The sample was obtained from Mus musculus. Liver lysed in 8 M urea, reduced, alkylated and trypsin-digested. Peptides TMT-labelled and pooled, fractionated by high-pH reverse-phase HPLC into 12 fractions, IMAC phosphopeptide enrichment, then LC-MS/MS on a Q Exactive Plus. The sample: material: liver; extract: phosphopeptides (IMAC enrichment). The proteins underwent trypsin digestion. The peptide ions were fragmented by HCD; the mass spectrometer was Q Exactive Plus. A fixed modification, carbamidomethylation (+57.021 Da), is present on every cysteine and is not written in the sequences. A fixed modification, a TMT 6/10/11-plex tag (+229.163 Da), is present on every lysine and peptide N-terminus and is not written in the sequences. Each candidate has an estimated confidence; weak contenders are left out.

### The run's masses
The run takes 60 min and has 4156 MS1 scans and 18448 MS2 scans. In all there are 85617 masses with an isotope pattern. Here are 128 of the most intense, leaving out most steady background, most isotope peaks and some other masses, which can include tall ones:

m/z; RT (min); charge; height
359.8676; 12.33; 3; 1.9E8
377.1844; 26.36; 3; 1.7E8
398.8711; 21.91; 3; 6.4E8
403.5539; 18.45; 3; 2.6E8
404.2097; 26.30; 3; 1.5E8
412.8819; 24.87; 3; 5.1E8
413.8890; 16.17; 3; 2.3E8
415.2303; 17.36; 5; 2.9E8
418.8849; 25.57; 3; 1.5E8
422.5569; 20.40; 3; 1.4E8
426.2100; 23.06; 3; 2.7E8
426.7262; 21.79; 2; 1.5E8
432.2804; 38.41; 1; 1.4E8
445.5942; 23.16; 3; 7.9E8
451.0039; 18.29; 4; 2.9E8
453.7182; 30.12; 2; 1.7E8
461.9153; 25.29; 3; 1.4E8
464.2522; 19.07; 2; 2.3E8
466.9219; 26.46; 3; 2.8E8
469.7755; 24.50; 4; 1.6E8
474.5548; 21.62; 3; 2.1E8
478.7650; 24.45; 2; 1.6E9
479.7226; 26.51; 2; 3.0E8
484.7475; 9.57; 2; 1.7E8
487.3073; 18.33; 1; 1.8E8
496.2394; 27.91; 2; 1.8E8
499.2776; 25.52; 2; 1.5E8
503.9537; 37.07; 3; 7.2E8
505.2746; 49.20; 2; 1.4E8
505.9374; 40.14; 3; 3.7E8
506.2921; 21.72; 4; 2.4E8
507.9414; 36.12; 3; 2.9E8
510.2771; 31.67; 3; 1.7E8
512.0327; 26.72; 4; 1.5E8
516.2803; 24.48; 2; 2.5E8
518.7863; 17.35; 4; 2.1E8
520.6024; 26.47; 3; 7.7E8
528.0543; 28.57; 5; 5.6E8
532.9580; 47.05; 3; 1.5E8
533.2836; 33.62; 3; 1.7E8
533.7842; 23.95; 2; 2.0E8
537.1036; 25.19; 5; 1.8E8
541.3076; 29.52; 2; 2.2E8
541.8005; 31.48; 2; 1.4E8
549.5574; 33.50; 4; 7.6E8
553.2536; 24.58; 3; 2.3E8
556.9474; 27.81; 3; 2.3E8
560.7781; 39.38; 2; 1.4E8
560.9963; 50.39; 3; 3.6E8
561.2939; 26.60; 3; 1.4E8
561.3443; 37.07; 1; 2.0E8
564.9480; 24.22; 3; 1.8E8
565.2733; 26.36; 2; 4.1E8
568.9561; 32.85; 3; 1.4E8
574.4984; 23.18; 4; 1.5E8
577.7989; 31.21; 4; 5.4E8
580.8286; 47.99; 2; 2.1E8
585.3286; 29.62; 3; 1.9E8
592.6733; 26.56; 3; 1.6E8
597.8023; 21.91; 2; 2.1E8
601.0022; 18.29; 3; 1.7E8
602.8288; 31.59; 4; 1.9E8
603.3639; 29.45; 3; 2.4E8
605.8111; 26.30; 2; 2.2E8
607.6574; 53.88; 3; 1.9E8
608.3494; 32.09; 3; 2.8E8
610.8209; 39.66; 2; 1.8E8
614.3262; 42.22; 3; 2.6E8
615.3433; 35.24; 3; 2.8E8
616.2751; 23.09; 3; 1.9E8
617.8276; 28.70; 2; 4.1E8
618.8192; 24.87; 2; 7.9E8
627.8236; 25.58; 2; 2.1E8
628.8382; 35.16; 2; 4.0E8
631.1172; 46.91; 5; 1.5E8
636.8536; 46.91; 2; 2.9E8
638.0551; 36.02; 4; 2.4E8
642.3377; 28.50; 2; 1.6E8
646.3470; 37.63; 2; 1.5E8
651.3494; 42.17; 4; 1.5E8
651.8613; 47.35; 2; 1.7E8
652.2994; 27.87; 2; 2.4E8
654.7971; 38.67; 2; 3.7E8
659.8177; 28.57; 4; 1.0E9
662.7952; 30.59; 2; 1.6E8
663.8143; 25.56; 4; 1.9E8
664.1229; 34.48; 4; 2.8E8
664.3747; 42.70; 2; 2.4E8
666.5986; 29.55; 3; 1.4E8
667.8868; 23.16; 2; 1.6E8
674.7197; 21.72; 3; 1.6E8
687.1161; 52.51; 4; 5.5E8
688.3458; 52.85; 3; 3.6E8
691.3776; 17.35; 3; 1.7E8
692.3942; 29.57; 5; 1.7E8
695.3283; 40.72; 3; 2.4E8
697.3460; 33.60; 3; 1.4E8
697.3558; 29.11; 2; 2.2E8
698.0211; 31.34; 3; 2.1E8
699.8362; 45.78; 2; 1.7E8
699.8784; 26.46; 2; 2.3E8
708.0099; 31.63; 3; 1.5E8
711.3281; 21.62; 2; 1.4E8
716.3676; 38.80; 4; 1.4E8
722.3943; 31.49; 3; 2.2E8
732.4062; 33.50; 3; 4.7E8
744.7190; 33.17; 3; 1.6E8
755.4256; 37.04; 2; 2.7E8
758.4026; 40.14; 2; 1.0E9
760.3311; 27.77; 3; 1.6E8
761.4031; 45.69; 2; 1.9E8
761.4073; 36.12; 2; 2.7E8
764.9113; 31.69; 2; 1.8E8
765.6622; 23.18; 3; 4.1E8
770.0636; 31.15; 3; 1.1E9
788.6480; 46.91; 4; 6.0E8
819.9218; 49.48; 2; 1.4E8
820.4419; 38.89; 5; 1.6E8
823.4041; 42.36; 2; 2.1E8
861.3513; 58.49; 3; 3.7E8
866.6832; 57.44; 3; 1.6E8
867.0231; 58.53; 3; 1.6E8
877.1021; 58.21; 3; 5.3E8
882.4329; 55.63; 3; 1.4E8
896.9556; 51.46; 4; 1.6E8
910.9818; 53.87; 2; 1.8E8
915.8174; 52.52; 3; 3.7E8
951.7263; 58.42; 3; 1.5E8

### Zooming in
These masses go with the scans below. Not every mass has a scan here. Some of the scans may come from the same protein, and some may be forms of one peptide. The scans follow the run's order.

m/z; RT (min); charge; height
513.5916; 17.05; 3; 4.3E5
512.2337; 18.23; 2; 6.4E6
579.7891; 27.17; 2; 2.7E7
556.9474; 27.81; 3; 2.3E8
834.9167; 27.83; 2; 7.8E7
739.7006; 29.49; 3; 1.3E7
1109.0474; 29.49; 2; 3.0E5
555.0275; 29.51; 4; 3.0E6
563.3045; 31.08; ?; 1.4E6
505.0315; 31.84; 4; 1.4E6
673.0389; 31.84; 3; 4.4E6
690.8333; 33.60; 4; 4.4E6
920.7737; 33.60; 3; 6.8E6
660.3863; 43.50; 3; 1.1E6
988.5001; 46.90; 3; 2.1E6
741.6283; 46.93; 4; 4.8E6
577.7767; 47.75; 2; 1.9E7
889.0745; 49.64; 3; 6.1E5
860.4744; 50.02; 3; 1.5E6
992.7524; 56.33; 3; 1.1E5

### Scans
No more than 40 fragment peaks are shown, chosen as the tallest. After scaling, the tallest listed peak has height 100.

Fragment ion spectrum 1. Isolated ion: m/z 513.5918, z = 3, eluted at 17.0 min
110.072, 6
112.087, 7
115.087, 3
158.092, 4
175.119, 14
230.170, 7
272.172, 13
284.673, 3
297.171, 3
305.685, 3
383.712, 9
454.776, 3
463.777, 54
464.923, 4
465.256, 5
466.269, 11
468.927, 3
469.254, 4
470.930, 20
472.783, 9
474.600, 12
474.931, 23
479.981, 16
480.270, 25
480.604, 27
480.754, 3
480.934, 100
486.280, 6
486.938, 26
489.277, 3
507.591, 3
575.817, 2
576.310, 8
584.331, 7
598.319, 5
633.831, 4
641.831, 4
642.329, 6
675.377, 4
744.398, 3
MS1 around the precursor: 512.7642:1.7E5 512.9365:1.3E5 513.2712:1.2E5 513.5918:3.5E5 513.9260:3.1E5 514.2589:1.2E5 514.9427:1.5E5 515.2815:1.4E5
Interpretation: SHRSS(ph)VSSVGAR
Probability: 70%
Lower-ranked matches: SHRS(ph)SVSSVGAR (prob. 25%)
Labelled peaks (best match): [(110.072, "Imm-H"), (112.087, "Imm-R-NH3"), (158.092, "y1-NH3"), (175.119, "y1"), (230.170, "tag ion"), (297.171, "b3-NH3 2+"), (305.685, "b3 2+"), (383.712, "b5-H3PO4 2+"), (480.934, "precursor-H3PO4 3+"), (489.277, "y5"), (507.591, "precursor-H2O 3+"), (576.310, "y6"), (598.319, "b10-H3PO4 2+"), (675.377, "y7"), (744.398, "y8-H3PO4")]

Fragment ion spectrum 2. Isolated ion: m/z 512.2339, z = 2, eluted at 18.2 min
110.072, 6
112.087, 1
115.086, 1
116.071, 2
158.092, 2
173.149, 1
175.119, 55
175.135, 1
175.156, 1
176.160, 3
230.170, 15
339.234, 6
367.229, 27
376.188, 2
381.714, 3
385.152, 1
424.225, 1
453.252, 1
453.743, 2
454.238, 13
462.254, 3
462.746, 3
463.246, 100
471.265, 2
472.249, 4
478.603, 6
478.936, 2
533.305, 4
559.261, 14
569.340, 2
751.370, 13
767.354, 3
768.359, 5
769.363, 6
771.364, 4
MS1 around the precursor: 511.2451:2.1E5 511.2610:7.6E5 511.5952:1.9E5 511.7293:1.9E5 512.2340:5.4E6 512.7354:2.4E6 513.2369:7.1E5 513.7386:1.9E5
Interpretation: no reliable match

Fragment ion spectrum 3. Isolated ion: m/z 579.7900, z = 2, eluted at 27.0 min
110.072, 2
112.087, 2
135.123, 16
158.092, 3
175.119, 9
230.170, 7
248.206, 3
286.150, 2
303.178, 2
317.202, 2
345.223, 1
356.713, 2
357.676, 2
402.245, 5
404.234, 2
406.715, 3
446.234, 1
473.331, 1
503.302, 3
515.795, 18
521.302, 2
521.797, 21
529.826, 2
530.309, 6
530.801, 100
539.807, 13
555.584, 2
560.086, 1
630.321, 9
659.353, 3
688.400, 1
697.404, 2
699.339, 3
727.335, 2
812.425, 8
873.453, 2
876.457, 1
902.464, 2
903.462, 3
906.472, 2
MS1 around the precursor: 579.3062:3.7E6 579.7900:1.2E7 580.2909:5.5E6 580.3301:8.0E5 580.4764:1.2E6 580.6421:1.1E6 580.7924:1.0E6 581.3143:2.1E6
Interpretation: SSVSS(ph)VGAR
Probability: 50%
Lower-ranked matches: SSVS(ph)SVGAR (prob. 50%)
Labelled peaks (best match): [(112.087, "Imm-R-NH3"), (158.092, "y1-NH3"), (175.119, "y1"), (230.170, "tag ion"), (286.150, "y3-NH3"), (303.178, "y3"), (317.202, "b1"), (402.245, "y4"), (404.234, "b2"), (503.302, "b3"), (530.801, "precursor-H3PO4 2+"), (659.353, "b5-H3PO4")]

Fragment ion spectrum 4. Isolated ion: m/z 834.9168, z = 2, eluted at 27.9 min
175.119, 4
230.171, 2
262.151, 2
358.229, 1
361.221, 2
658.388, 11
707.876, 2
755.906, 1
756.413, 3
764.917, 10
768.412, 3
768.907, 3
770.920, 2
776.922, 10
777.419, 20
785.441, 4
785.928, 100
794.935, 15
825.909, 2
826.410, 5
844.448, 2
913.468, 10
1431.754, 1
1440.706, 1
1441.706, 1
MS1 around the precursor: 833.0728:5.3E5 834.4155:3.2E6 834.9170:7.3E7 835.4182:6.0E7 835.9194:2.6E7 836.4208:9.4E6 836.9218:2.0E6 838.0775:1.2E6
Interpretation: QGSGRES(ph)PSLVSR
Probability: 98%
Lower-ranked matches: none
Labelled peaks: [(175.119, "y1"), (230.171, "tag ion"), (262.151, "y2"), (358.229, "b1"), (361.221, "y3"), (658.388, "y6"), (785.928, "precursor-H3PO4 2+"), (825.909, "precursor-H2O 2+"), (826.410, "precursor-NH3 2+"), (844.448, "b6"), (913.468, "b7-H3PO4")]

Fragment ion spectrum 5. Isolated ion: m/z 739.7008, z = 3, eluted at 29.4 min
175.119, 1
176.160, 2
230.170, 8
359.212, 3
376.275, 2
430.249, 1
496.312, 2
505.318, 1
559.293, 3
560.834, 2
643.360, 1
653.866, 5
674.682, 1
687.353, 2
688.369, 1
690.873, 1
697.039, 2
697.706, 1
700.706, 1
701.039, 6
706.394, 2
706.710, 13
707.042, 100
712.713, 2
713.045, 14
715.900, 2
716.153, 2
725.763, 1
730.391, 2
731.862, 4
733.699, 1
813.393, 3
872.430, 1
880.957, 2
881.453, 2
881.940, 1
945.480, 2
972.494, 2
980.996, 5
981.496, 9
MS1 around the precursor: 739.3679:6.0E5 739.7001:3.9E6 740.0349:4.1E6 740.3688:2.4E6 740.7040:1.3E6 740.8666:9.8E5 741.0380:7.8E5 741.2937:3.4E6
Interpretation: EAEQGS(ph)GEEKEEK
Probability: 99%
Lower-ranked matches: none
Labelled peaks: [(230.170, "tag ion"), (359.212, "b1"), (376.275, "y1"), (430.249, "b2"), (496.312, "y4 2+"), (505.318, "y2"), (559.293, "b3"), (560.834, "y5 2+"), (653.866, "y7 2+"), (687.353, "b4"), (707.042, "precursor-H3PO4 3+"), (733.699, "precursor-H2O 3+"), (813.393, "b6-H3PO4"), (872.430, "b12-H3PO4 2+"), (880.957, "y12-H3PO4 2+"), (881.453, "y12-H3PO4 2+ isotope")]

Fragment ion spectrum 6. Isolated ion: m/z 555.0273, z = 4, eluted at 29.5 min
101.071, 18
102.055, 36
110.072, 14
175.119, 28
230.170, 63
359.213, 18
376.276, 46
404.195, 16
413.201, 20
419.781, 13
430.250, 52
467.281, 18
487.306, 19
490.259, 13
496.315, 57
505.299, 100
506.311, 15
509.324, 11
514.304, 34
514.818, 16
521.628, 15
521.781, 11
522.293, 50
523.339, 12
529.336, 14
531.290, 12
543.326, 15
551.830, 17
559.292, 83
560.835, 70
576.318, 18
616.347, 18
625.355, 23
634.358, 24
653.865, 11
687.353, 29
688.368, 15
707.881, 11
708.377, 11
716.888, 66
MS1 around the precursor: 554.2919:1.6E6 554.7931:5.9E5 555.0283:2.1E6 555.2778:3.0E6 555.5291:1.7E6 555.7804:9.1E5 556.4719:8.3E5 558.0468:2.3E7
The same neutral mass as scan 5, in a different charge state and at about the same time. The peaks in common include that scan's b1, b2, b3, b4, y1, y4 2+, y5 2+ and y7 2+.
Interpretation: EAEQGS(ph)GEEKEEK
Probability: 99%
Lower-ranked matches: none
Labelled peaks: [(101.071, "Imm-Q"), (102.055, "Imm-E"), (230.170, "tag ion"), (359.213, "b1"), (376.276, "y1"), (430.250, "b2"), (487.306, "y2-H2O"), (496.315, "y4 2+"), (551.830, "y5-H2O 2+"), (559.292, "b3"), (560.835, "y5 2+"), (616.347, "y3-H2O"), (625.355, "y6 2+"), (634.358, "y3"), (653.865, "y7 2+"), (687.353, "b4"), (716.888, "y9-H3PO4 2+")]

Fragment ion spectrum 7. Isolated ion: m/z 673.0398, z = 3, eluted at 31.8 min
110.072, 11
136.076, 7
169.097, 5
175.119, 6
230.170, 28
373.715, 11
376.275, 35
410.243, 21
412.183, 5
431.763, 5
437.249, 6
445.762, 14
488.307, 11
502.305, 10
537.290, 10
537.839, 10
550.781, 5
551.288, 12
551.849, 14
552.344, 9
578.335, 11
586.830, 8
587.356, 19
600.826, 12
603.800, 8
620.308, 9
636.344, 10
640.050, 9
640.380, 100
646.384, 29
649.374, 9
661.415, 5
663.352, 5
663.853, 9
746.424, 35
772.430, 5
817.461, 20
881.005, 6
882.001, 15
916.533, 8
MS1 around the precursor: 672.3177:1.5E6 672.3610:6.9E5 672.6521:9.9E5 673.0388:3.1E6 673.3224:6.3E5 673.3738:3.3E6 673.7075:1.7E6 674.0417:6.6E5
Interpretation: AVHRGS(ph)ALVAPASDK
Probability: 99%
Lower-ranked matches: none
Labelled peaks: [(110.072, "Imm-H"), (169.097, "internal AP"), (230.170, "tag ion"), (373.715, "y5 2+"), (376.275, "y1"), (410.243, "b6-H3PO4 2+"), (445.762, "b7-H3PO4 2+"), (502.305, "b8-H3PO4 2+"), (551.288, "b8 2+"), (578.335, "y3"), (587.356, "b10-H3PO4 2+"), (600.826, "b9 2+"), (636.344, "b10 2+"), (640.380, "precursor-H3PO4 3+"), (649.374, "y4"), (746.424, "y5"), (772.430, "b14-H3PO4 2+"), (817.461, "y6"), (916.533, "y7")]

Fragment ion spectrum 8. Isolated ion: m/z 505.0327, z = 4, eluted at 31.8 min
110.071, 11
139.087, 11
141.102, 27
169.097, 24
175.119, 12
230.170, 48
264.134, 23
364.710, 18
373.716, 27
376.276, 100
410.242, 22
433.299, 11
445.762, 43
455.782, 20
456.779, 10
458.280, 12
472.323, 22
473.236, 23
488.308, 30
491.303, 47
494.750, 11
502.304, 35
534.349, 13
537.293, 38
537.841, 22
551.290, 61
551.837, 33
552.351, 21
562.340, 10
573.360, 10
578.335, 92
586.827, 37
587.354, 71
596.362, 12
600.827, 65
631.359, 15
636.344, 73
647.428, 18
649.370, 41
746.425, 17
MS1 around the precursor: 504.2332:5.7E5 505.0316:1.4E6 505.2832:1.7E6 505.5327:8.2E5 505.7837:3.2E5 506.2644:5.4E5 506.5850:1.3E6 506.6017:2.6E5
Same neutral mass as scan 7, at another charge and at about the same time. Shared peaks include scan 7's b8 2+, b9 2+, b10 2+, y1, y3, y4, y5 and y5 2+.
Interpretation: AVHRGS(ph)ALVAPASDK
Probability: 99%
Lower-ranked matches: none
Labelled peaks: [(110.071, "Imm-H"), (141.102, "internal AP-CO"), (169.097, "internal AP"), (230.170, "tag ion"), (364.710, "y5-H2O 2+"), (373.716, "y5 2+"), (376.276, "y1"), (410.242, "b6-H3PO4 2+"), (445.762, "b7-H3PO4 2+"), (491.303, "y2"), (494.750, "b7 2+"), (502.304, "b8-H3PO4 2+"), (551.290, "b8 2+"), (551.837, "b9-H3PO4 2+"), (578.335, "y3"), (587.354, "b10-H3PO4 2+"), (600.827, "b9 2+"), (631.359, "y4-H2O"), (636.344, "b10 2+"), (649.370, "y4"), (746.425, "y5")]

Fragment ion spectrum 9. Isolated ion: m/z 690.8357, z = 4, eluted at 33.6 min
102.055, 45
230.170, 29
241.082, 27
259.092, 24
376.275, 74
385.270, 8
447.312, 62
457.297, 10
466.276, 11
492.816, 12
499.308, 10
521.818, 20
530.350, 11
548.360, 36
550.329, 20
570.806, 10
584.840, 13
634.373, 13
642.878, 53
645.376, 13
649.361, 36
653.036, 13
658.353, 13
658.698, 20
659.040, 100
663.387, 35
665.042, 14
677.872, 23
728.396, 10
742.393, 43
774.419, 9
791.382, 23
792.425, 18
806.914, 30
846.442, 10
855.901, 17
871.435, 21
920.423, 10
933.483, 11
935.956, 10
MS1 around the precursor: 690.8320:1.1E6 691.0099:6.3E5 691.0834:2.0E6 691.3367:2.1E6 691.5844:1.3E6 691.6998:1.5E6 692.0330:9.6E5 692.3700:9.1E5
Interpretation: SKPAAADS(ph)EGEEEEEDTAK
Probability: 99%
Lower-ranked matches: none
Labelled peaks: [(102.055, "Imm-E"), (230.170, "tag ion"), (241.082, "internal EE-H2O"), (259.092, "internal EE"), (376.275, "y1"), (447.312, "y2"), (457.297, "b5 2+"), (492.816, "b6 2+"), (530.350, "y3-H2O"), (548.360, "y3"), (550.329, "b7 2+"), (584.840, "b8-H3PO4 2+"), (645.376, "y4-H2O"), (649.361, "b9-H3PO4 2+"), (663.387, "y4"), (677.872, "b10-H3PO4 2+"), (742.393, "b11-H3PO4 2+"), (774.419, "y5-H2O"), (791.382, "b11 2+"), (792.425, "y5"), (806.914, "b12-H3PO4 2+"), (855.901, "b12 2+"), (871.435, "b13-H3PO4 2+"), (920.423, "b13 2+"), (935.956, "b14-H3PO4 2+")]

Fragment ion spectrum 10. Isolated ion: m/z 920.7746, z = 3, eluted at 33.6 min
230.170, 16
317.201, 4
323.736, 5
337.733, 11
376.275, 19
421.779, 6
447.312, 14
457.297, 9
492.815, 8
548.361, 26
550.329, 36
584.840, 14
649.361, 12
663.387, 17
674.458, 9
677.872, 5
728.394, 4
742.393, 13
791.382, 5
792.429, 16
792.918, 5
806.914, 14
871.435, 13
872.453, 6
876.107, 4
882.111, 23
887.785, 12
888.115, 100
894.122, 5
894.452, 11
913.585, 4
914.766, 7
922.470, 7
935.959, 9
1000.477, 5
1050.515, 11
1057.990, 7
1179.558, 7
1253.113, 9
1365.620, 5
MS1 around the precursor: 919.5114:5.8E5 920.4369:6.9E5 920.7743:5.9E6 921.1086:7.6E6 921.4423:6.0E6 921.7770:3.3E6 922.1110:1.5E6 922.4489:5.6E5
Same neutral mass as scan 9, at another charge and at about the same time. Recurring here: that scan's b6 2+, b7 2+, b11 2+, y1, y2, y3, y4 and y5.
Interpretation: SKPAAADS(ph)EGEEEEEDTAK
Probability: 99%
Lower-ranked matches: none
Labelled peaks: [(230.170, "tag ion"), (317.201, "b1"), (337.733, "b2 2+"), (376.275, "y1"), (421.779, "b4 2+"), (447.312, "y2"), (457.297, "b5 2+"), (492.815, "b6 2+"), (548.361, "y3"), (550.329, "b7 2+"), (584.840, "b8-H3PO4 2+"), (649.361, "b9-H3PO4 2+"), (663.387, "y4"), (674.458, "b2"), (677.872, "b10-H3PO4 2+"), (742.393, "b11-H3PO4 2+"), (791.382, "b11 2+"), (792.429, "y5"), (806.914, "b12-H3PO4 2+"), (871.435, "b13-H3PO4 2+"), (888.115, "precursor-H3PO4 3+"), (913.585, "b5"), (914.766, "precursor-H2O 3+"), (935.959, "b14-H3PO4 2+"), (1000.477, "b15-H3PO4 2+"), (1050.515, "y7"), (1057.990, "b16-H3PO4 2+"), (1179.558, "y8"), (1365.620, "y10")]

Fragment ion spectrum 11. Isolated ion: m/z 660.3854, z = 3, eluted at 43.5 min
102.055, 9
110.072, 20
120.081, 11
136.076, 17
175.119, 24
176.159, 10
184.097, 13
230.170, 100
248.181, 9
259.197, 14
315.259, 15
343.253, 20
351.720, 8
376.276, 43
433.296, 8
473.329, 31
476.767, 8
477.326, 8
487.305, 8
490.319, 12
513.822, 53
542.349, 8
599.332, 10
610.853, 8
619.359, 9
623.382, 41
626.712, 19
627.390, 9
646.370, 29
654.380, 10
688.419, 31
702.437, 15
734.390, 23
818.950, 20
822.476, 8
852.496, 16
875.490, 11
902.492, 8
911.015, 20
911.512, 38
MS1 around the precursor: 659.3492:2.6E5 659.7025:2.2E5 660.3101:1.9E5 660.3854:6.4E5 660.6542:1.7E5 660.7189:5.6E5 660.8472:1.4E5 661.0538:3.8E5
Interpretation: IFEDAKEPTGGK
Probability: 99%
Lower-ranked matches: none
Labelled peaks: [(102.055, "Imm-E"), (120.081, "Imm-F"), (230.170, "tag ion"), (315.259, "a1"), (343.253, "b1"), (376.276, "y1"), (433.296, "y2"), (490.319, "b2"), (619.359, "b3"), (623.382, "y8 2+"), (646.370, "b7 2+"), (654.380, "precursor-H2O 3+"), (688.419, "y5"), (734.390, "b4"), (818.950, "y11 2+")]

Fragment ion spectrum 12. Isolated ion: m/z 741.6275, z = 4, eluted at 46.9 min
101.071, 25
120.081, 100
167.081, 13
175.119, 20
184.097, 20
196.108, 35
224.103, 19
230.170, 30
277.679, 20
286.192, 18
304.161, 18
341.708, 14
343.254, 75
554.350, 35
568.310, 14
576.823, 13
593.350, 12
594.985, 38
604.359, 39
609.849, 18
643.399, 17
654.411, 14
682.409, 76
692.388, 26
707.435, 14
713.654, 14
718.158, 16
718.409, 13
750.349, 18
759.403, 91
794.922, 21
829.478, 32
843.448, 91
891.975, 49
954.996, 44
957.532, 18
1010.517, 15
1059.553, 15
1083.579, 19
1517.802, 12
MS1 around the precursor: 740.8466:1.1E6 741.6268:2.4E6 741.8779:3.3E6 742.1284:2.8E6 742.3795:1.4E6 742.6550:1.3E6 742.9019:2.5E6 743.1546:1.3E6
Interpretation: IPNQFQGS(ph)PPAPSDESVKIEER
Probability: 99%
Lower-ranked matches: none
Labelled peaks: [(101.071, "Imm-Q"), (120.081, "Imm-F"), (175.119, "y1"), (230.170, "tag ion"), (304.161, "y2"), (343.254, "b1"), (554.350, "b3"), (594.985, "y14 3+"), (609.849, "y8 2+"), (654.411, "a4"), (682.409, "b4"), (759.403, "y11 2+"), (794.922, "y12 2+"), (829.478, "b5"), (843.448, "y13 2+"), (891.975, "y14 2+"), (954.996, "y16-H3PO4 2+"), (957.532, "b6"), (1083.579, "b8-H3PO4"), (1517.802, "y11")]

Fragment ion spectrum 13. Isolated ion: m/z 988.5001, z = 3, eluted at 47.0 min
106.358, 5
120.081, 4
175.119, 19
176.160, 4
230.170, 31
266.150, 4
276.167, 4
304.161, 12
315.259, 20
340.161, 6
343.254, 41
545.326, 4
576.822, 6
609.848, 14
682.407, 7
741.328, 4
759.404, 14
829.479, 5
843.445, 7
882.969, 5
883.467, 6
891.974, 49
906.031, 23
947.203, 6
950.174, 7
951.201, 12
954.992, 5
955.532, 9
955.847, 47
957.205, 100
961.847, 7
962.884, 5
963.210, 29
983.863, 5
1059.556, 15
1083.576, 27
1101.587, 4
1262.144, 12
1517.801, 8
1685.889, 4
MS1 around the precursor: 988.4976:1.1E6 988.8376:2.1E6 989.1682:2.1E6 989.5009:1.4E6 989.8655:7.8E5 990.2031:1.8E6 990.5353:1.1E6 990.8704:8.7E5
Same neutral mass as scan 12, at another charge and at about the same time. The peaks in common include that scan's b5, y1, y2, y8 2+, y11, y11 2+, y13 2+ and y14 2+.
Interpretation: IPNQFQGS(ph)PPAPSDESVKIEER
Probability: 99%
Lower-ranked matches: none
Labelled peaks: [(120.081, "Imm-F"), (175.119, "y1"), (230.170, "tag ion"), (266.150, "internal PPA"), (304.161, "y2"), (315.259, "a1"), (340.161, "internal PNQ"), (343.254, "b1"), (545.326, "y7 2+"), (609.848, "y8 2+"), (682.407, "b4"), (759.404, "y11 2+"), (829.479, "b5"), (843.445, "y13 2+"), (882.969, "y14-H2O 2+"), (883.467, "y14-NH3 2+"), (891.974, "y14 2+"), (954.992, "y16-H3PO4 2+"), (955.847, "precursor-H3PO4 3+"), (1083.576, "b8-H3PO4"), (1262.144, "y21-H3PO4 2+"), (1517.801, "y11"), (1685.889, "y13")]

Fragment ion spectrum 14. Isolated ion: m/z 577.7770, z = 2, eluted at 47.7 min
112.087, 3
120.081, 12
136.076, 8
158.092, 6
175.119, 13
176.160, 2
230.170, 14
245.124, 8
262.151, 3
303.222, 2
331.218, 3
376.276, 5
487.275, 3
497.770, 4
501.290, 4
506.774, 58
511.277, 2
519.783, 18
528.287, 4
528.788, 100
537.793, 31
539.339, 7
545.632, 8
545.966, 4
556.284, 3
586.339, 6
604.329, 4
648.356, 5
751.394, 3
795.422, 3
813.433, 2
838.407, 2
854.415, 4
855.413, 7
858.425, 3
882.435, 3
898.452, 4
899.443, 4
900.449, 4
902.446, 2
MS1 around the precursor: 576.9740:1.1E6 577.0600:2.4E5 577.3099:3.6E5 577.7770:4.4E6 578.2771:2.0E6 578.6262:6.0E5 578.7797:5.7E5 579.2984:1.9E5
Interpretation: TTS(ph)FFSR
Probability: 60%
Lower-ranked matches: TT(ph)SFFSR (prob. 35%)
Labelled peaks (best match): [(112.087, "Imm-R-NH3"), (120.081, "Imm-F"), (158.092, "y1-NH3"), (175.119, "y1"), (230.170, "tag ion"), (245.124, "y2-NH3"), (262.151, "y2"), (303.222, "a1"), (331.218, "b1"), (501.290, "b3-H3PO4"), (528.788, "precursor-H3PO4 2+"), (556.284, "y4"), (648.356, "b4-H3PO4"), (795.422, "b5-H3PO4")]

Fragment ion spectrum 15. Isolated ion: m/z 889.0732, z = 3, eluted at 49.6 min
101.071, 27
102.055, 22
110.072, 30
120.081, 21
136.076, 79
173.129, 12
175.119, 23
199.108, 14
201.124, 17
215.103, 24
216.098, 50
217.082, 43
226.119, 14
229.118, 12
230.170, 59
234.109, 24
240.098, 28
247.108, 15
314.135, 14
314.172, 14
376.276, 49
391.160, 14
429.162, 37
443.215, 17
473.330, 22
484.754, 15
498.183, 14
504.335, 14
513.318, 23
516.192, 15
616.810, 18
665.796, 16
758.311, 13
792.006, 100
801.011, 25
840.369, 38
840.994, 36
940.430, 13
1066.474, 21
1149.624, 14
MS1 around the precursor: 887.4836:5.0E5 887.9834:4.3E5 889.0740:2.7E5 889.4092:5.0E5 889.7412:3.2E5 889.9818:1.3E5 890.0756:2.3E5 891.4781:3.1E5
Interpretation: QLSSS(ph)QGSYTVVQPTDDSLEQS
Probability: 15%
Lower-ranked matches: QLSSSQGSY(ph)TVVQPTDDSLEQS (prob. 15%); QLSS(ph)SQGSYTVVQPTDDSLEQS (prob. 10%); QLSSSQGSYTVVQPTDDS(ph)LEQS (prob. 5%)
Labelled peaks (best match): [(101.071, "Imm-Q"), (102.055, "Imm-E"), (136.076, "Imm-Y"), (216.098, "y2-H2O"), (217.082, "y2-NH3"), (230.170, "tag ion"), (234.109, "y2"), (314.135, "internal PTD"), (429.162, "internal PTDD"), (516.192, "internal PTDDS"), (940.430, "b6"), (1066.474, "b8-H2O")]

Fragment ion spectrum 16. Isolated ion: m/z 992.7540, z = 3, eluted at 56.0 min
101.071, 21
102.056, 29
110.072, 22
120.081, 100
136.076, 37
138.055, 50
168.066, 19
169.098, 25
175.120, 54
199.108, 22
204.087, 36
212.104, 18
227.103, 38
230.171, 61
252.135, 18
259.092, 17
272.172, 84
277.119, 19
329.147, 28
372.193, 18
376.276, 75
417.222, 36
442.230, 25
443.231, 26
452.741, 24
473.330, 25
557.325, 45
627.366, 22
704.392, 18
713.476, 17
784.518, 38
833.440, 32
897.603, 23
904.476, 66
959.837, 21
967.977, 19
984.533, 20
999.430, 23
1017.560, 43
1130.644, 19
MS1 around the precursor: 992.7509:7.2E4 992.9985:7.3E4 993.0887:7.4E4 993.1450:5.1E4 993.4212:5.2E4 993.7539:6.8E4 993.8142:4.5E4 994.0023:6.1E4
Interpretation: GGNVFEALIQDDS(ph)EEEEEEEENR
Probability: 90%
Lower-ranked matches: none
Labelled peaks: [(101.071, "Imm-Q"), (102.056, "Imm-E"), (120.081, "Imm-F"), (175.120, "y1"), (230.171, "tag ion"), (557.325, "b4"), (704.392, "b5"), (833.440, "b6"), (904.476, "b7"), (1017.560, "b8"), (1130.644, "b9")]

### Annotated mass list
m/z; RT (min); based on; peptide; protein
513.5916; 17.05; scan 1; SHRSS(ph)VSSVGAR (site uncertain); Frmd8
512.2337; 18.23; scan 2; unknown; -
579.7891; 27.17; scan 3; SSVSS(ph)VGAR (site uncertain); Frmd8
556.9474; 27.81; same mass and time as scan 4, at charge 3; QGSGRES(ph)PSLVSR; Atxn2l
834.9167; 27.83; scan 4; QGSGRES(ph)PSLVSR; Atxn2l
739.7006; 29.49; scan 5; EAEQGS(ph)GEEKEEK; Abcf1
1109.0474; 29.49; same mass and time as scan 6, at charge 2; EAEQGS(ph)GEEKEEK; Abcf1
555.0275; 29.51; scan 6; EAEQGS(ph)GEEKEEK; Abcf1
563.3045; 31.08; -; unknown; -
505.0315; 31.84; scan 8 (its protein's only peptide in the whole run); AVHRGS(ph)ALVAPASDK; Ggcx (rests on one peptide)
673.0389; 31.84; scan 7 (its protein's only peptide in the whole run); AVHRGS(ph)ALVAPASDK; Ggcx (rests on one peptide)
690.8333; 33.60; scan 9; SKPAAADS(ph)EGEEEEEDTAK; Abcf1
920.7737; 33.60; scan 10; SKPAAADS(ph)EGEEEEEDTAK; Abcf1
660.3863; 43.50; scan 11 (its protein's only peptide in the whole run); IFEDAKEPTGGK; Gls2 (rests on one peptide)
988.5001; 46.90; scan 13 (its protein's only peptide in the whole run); IPNQFQGS(ph)PPAPSDESVKIEER; Hebp1 (rests on one peptide)
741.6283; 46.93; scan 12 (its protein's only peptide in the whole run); IPNQFQGS(ph)PPAPSDESVKIEER; Hebp1 (rests on one peptide)
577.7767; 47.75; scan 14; TTS(ph)FFSR (site uncertain); Frmd8
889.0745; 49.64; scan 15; QLSSS(ph)QGSYTVVQPTDDSLEQS (only a guess); Frmd8, if the peptide is right
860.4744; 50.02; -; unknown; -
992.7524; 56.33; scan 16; GGNVFEALIQDDS(ph)EEEEEEEENR; Abcf1

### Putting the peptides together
- Scans 1, 3 and 14: 3 peptides of FERM domain-containing protein 8 (Frmd8, Q3UFK8). These scans cover residues 17-28 and 438-444 of its 466 residues. Scan 15 may belong here too.
- Scans 5, 6, 9, 10 and 16: 3 peptides of ATP-binding cassette sub-family F member 1 (Abcf1, Q6P542). These scans cover residues 126-148, 187-205 and 220-232 of its 837 residues.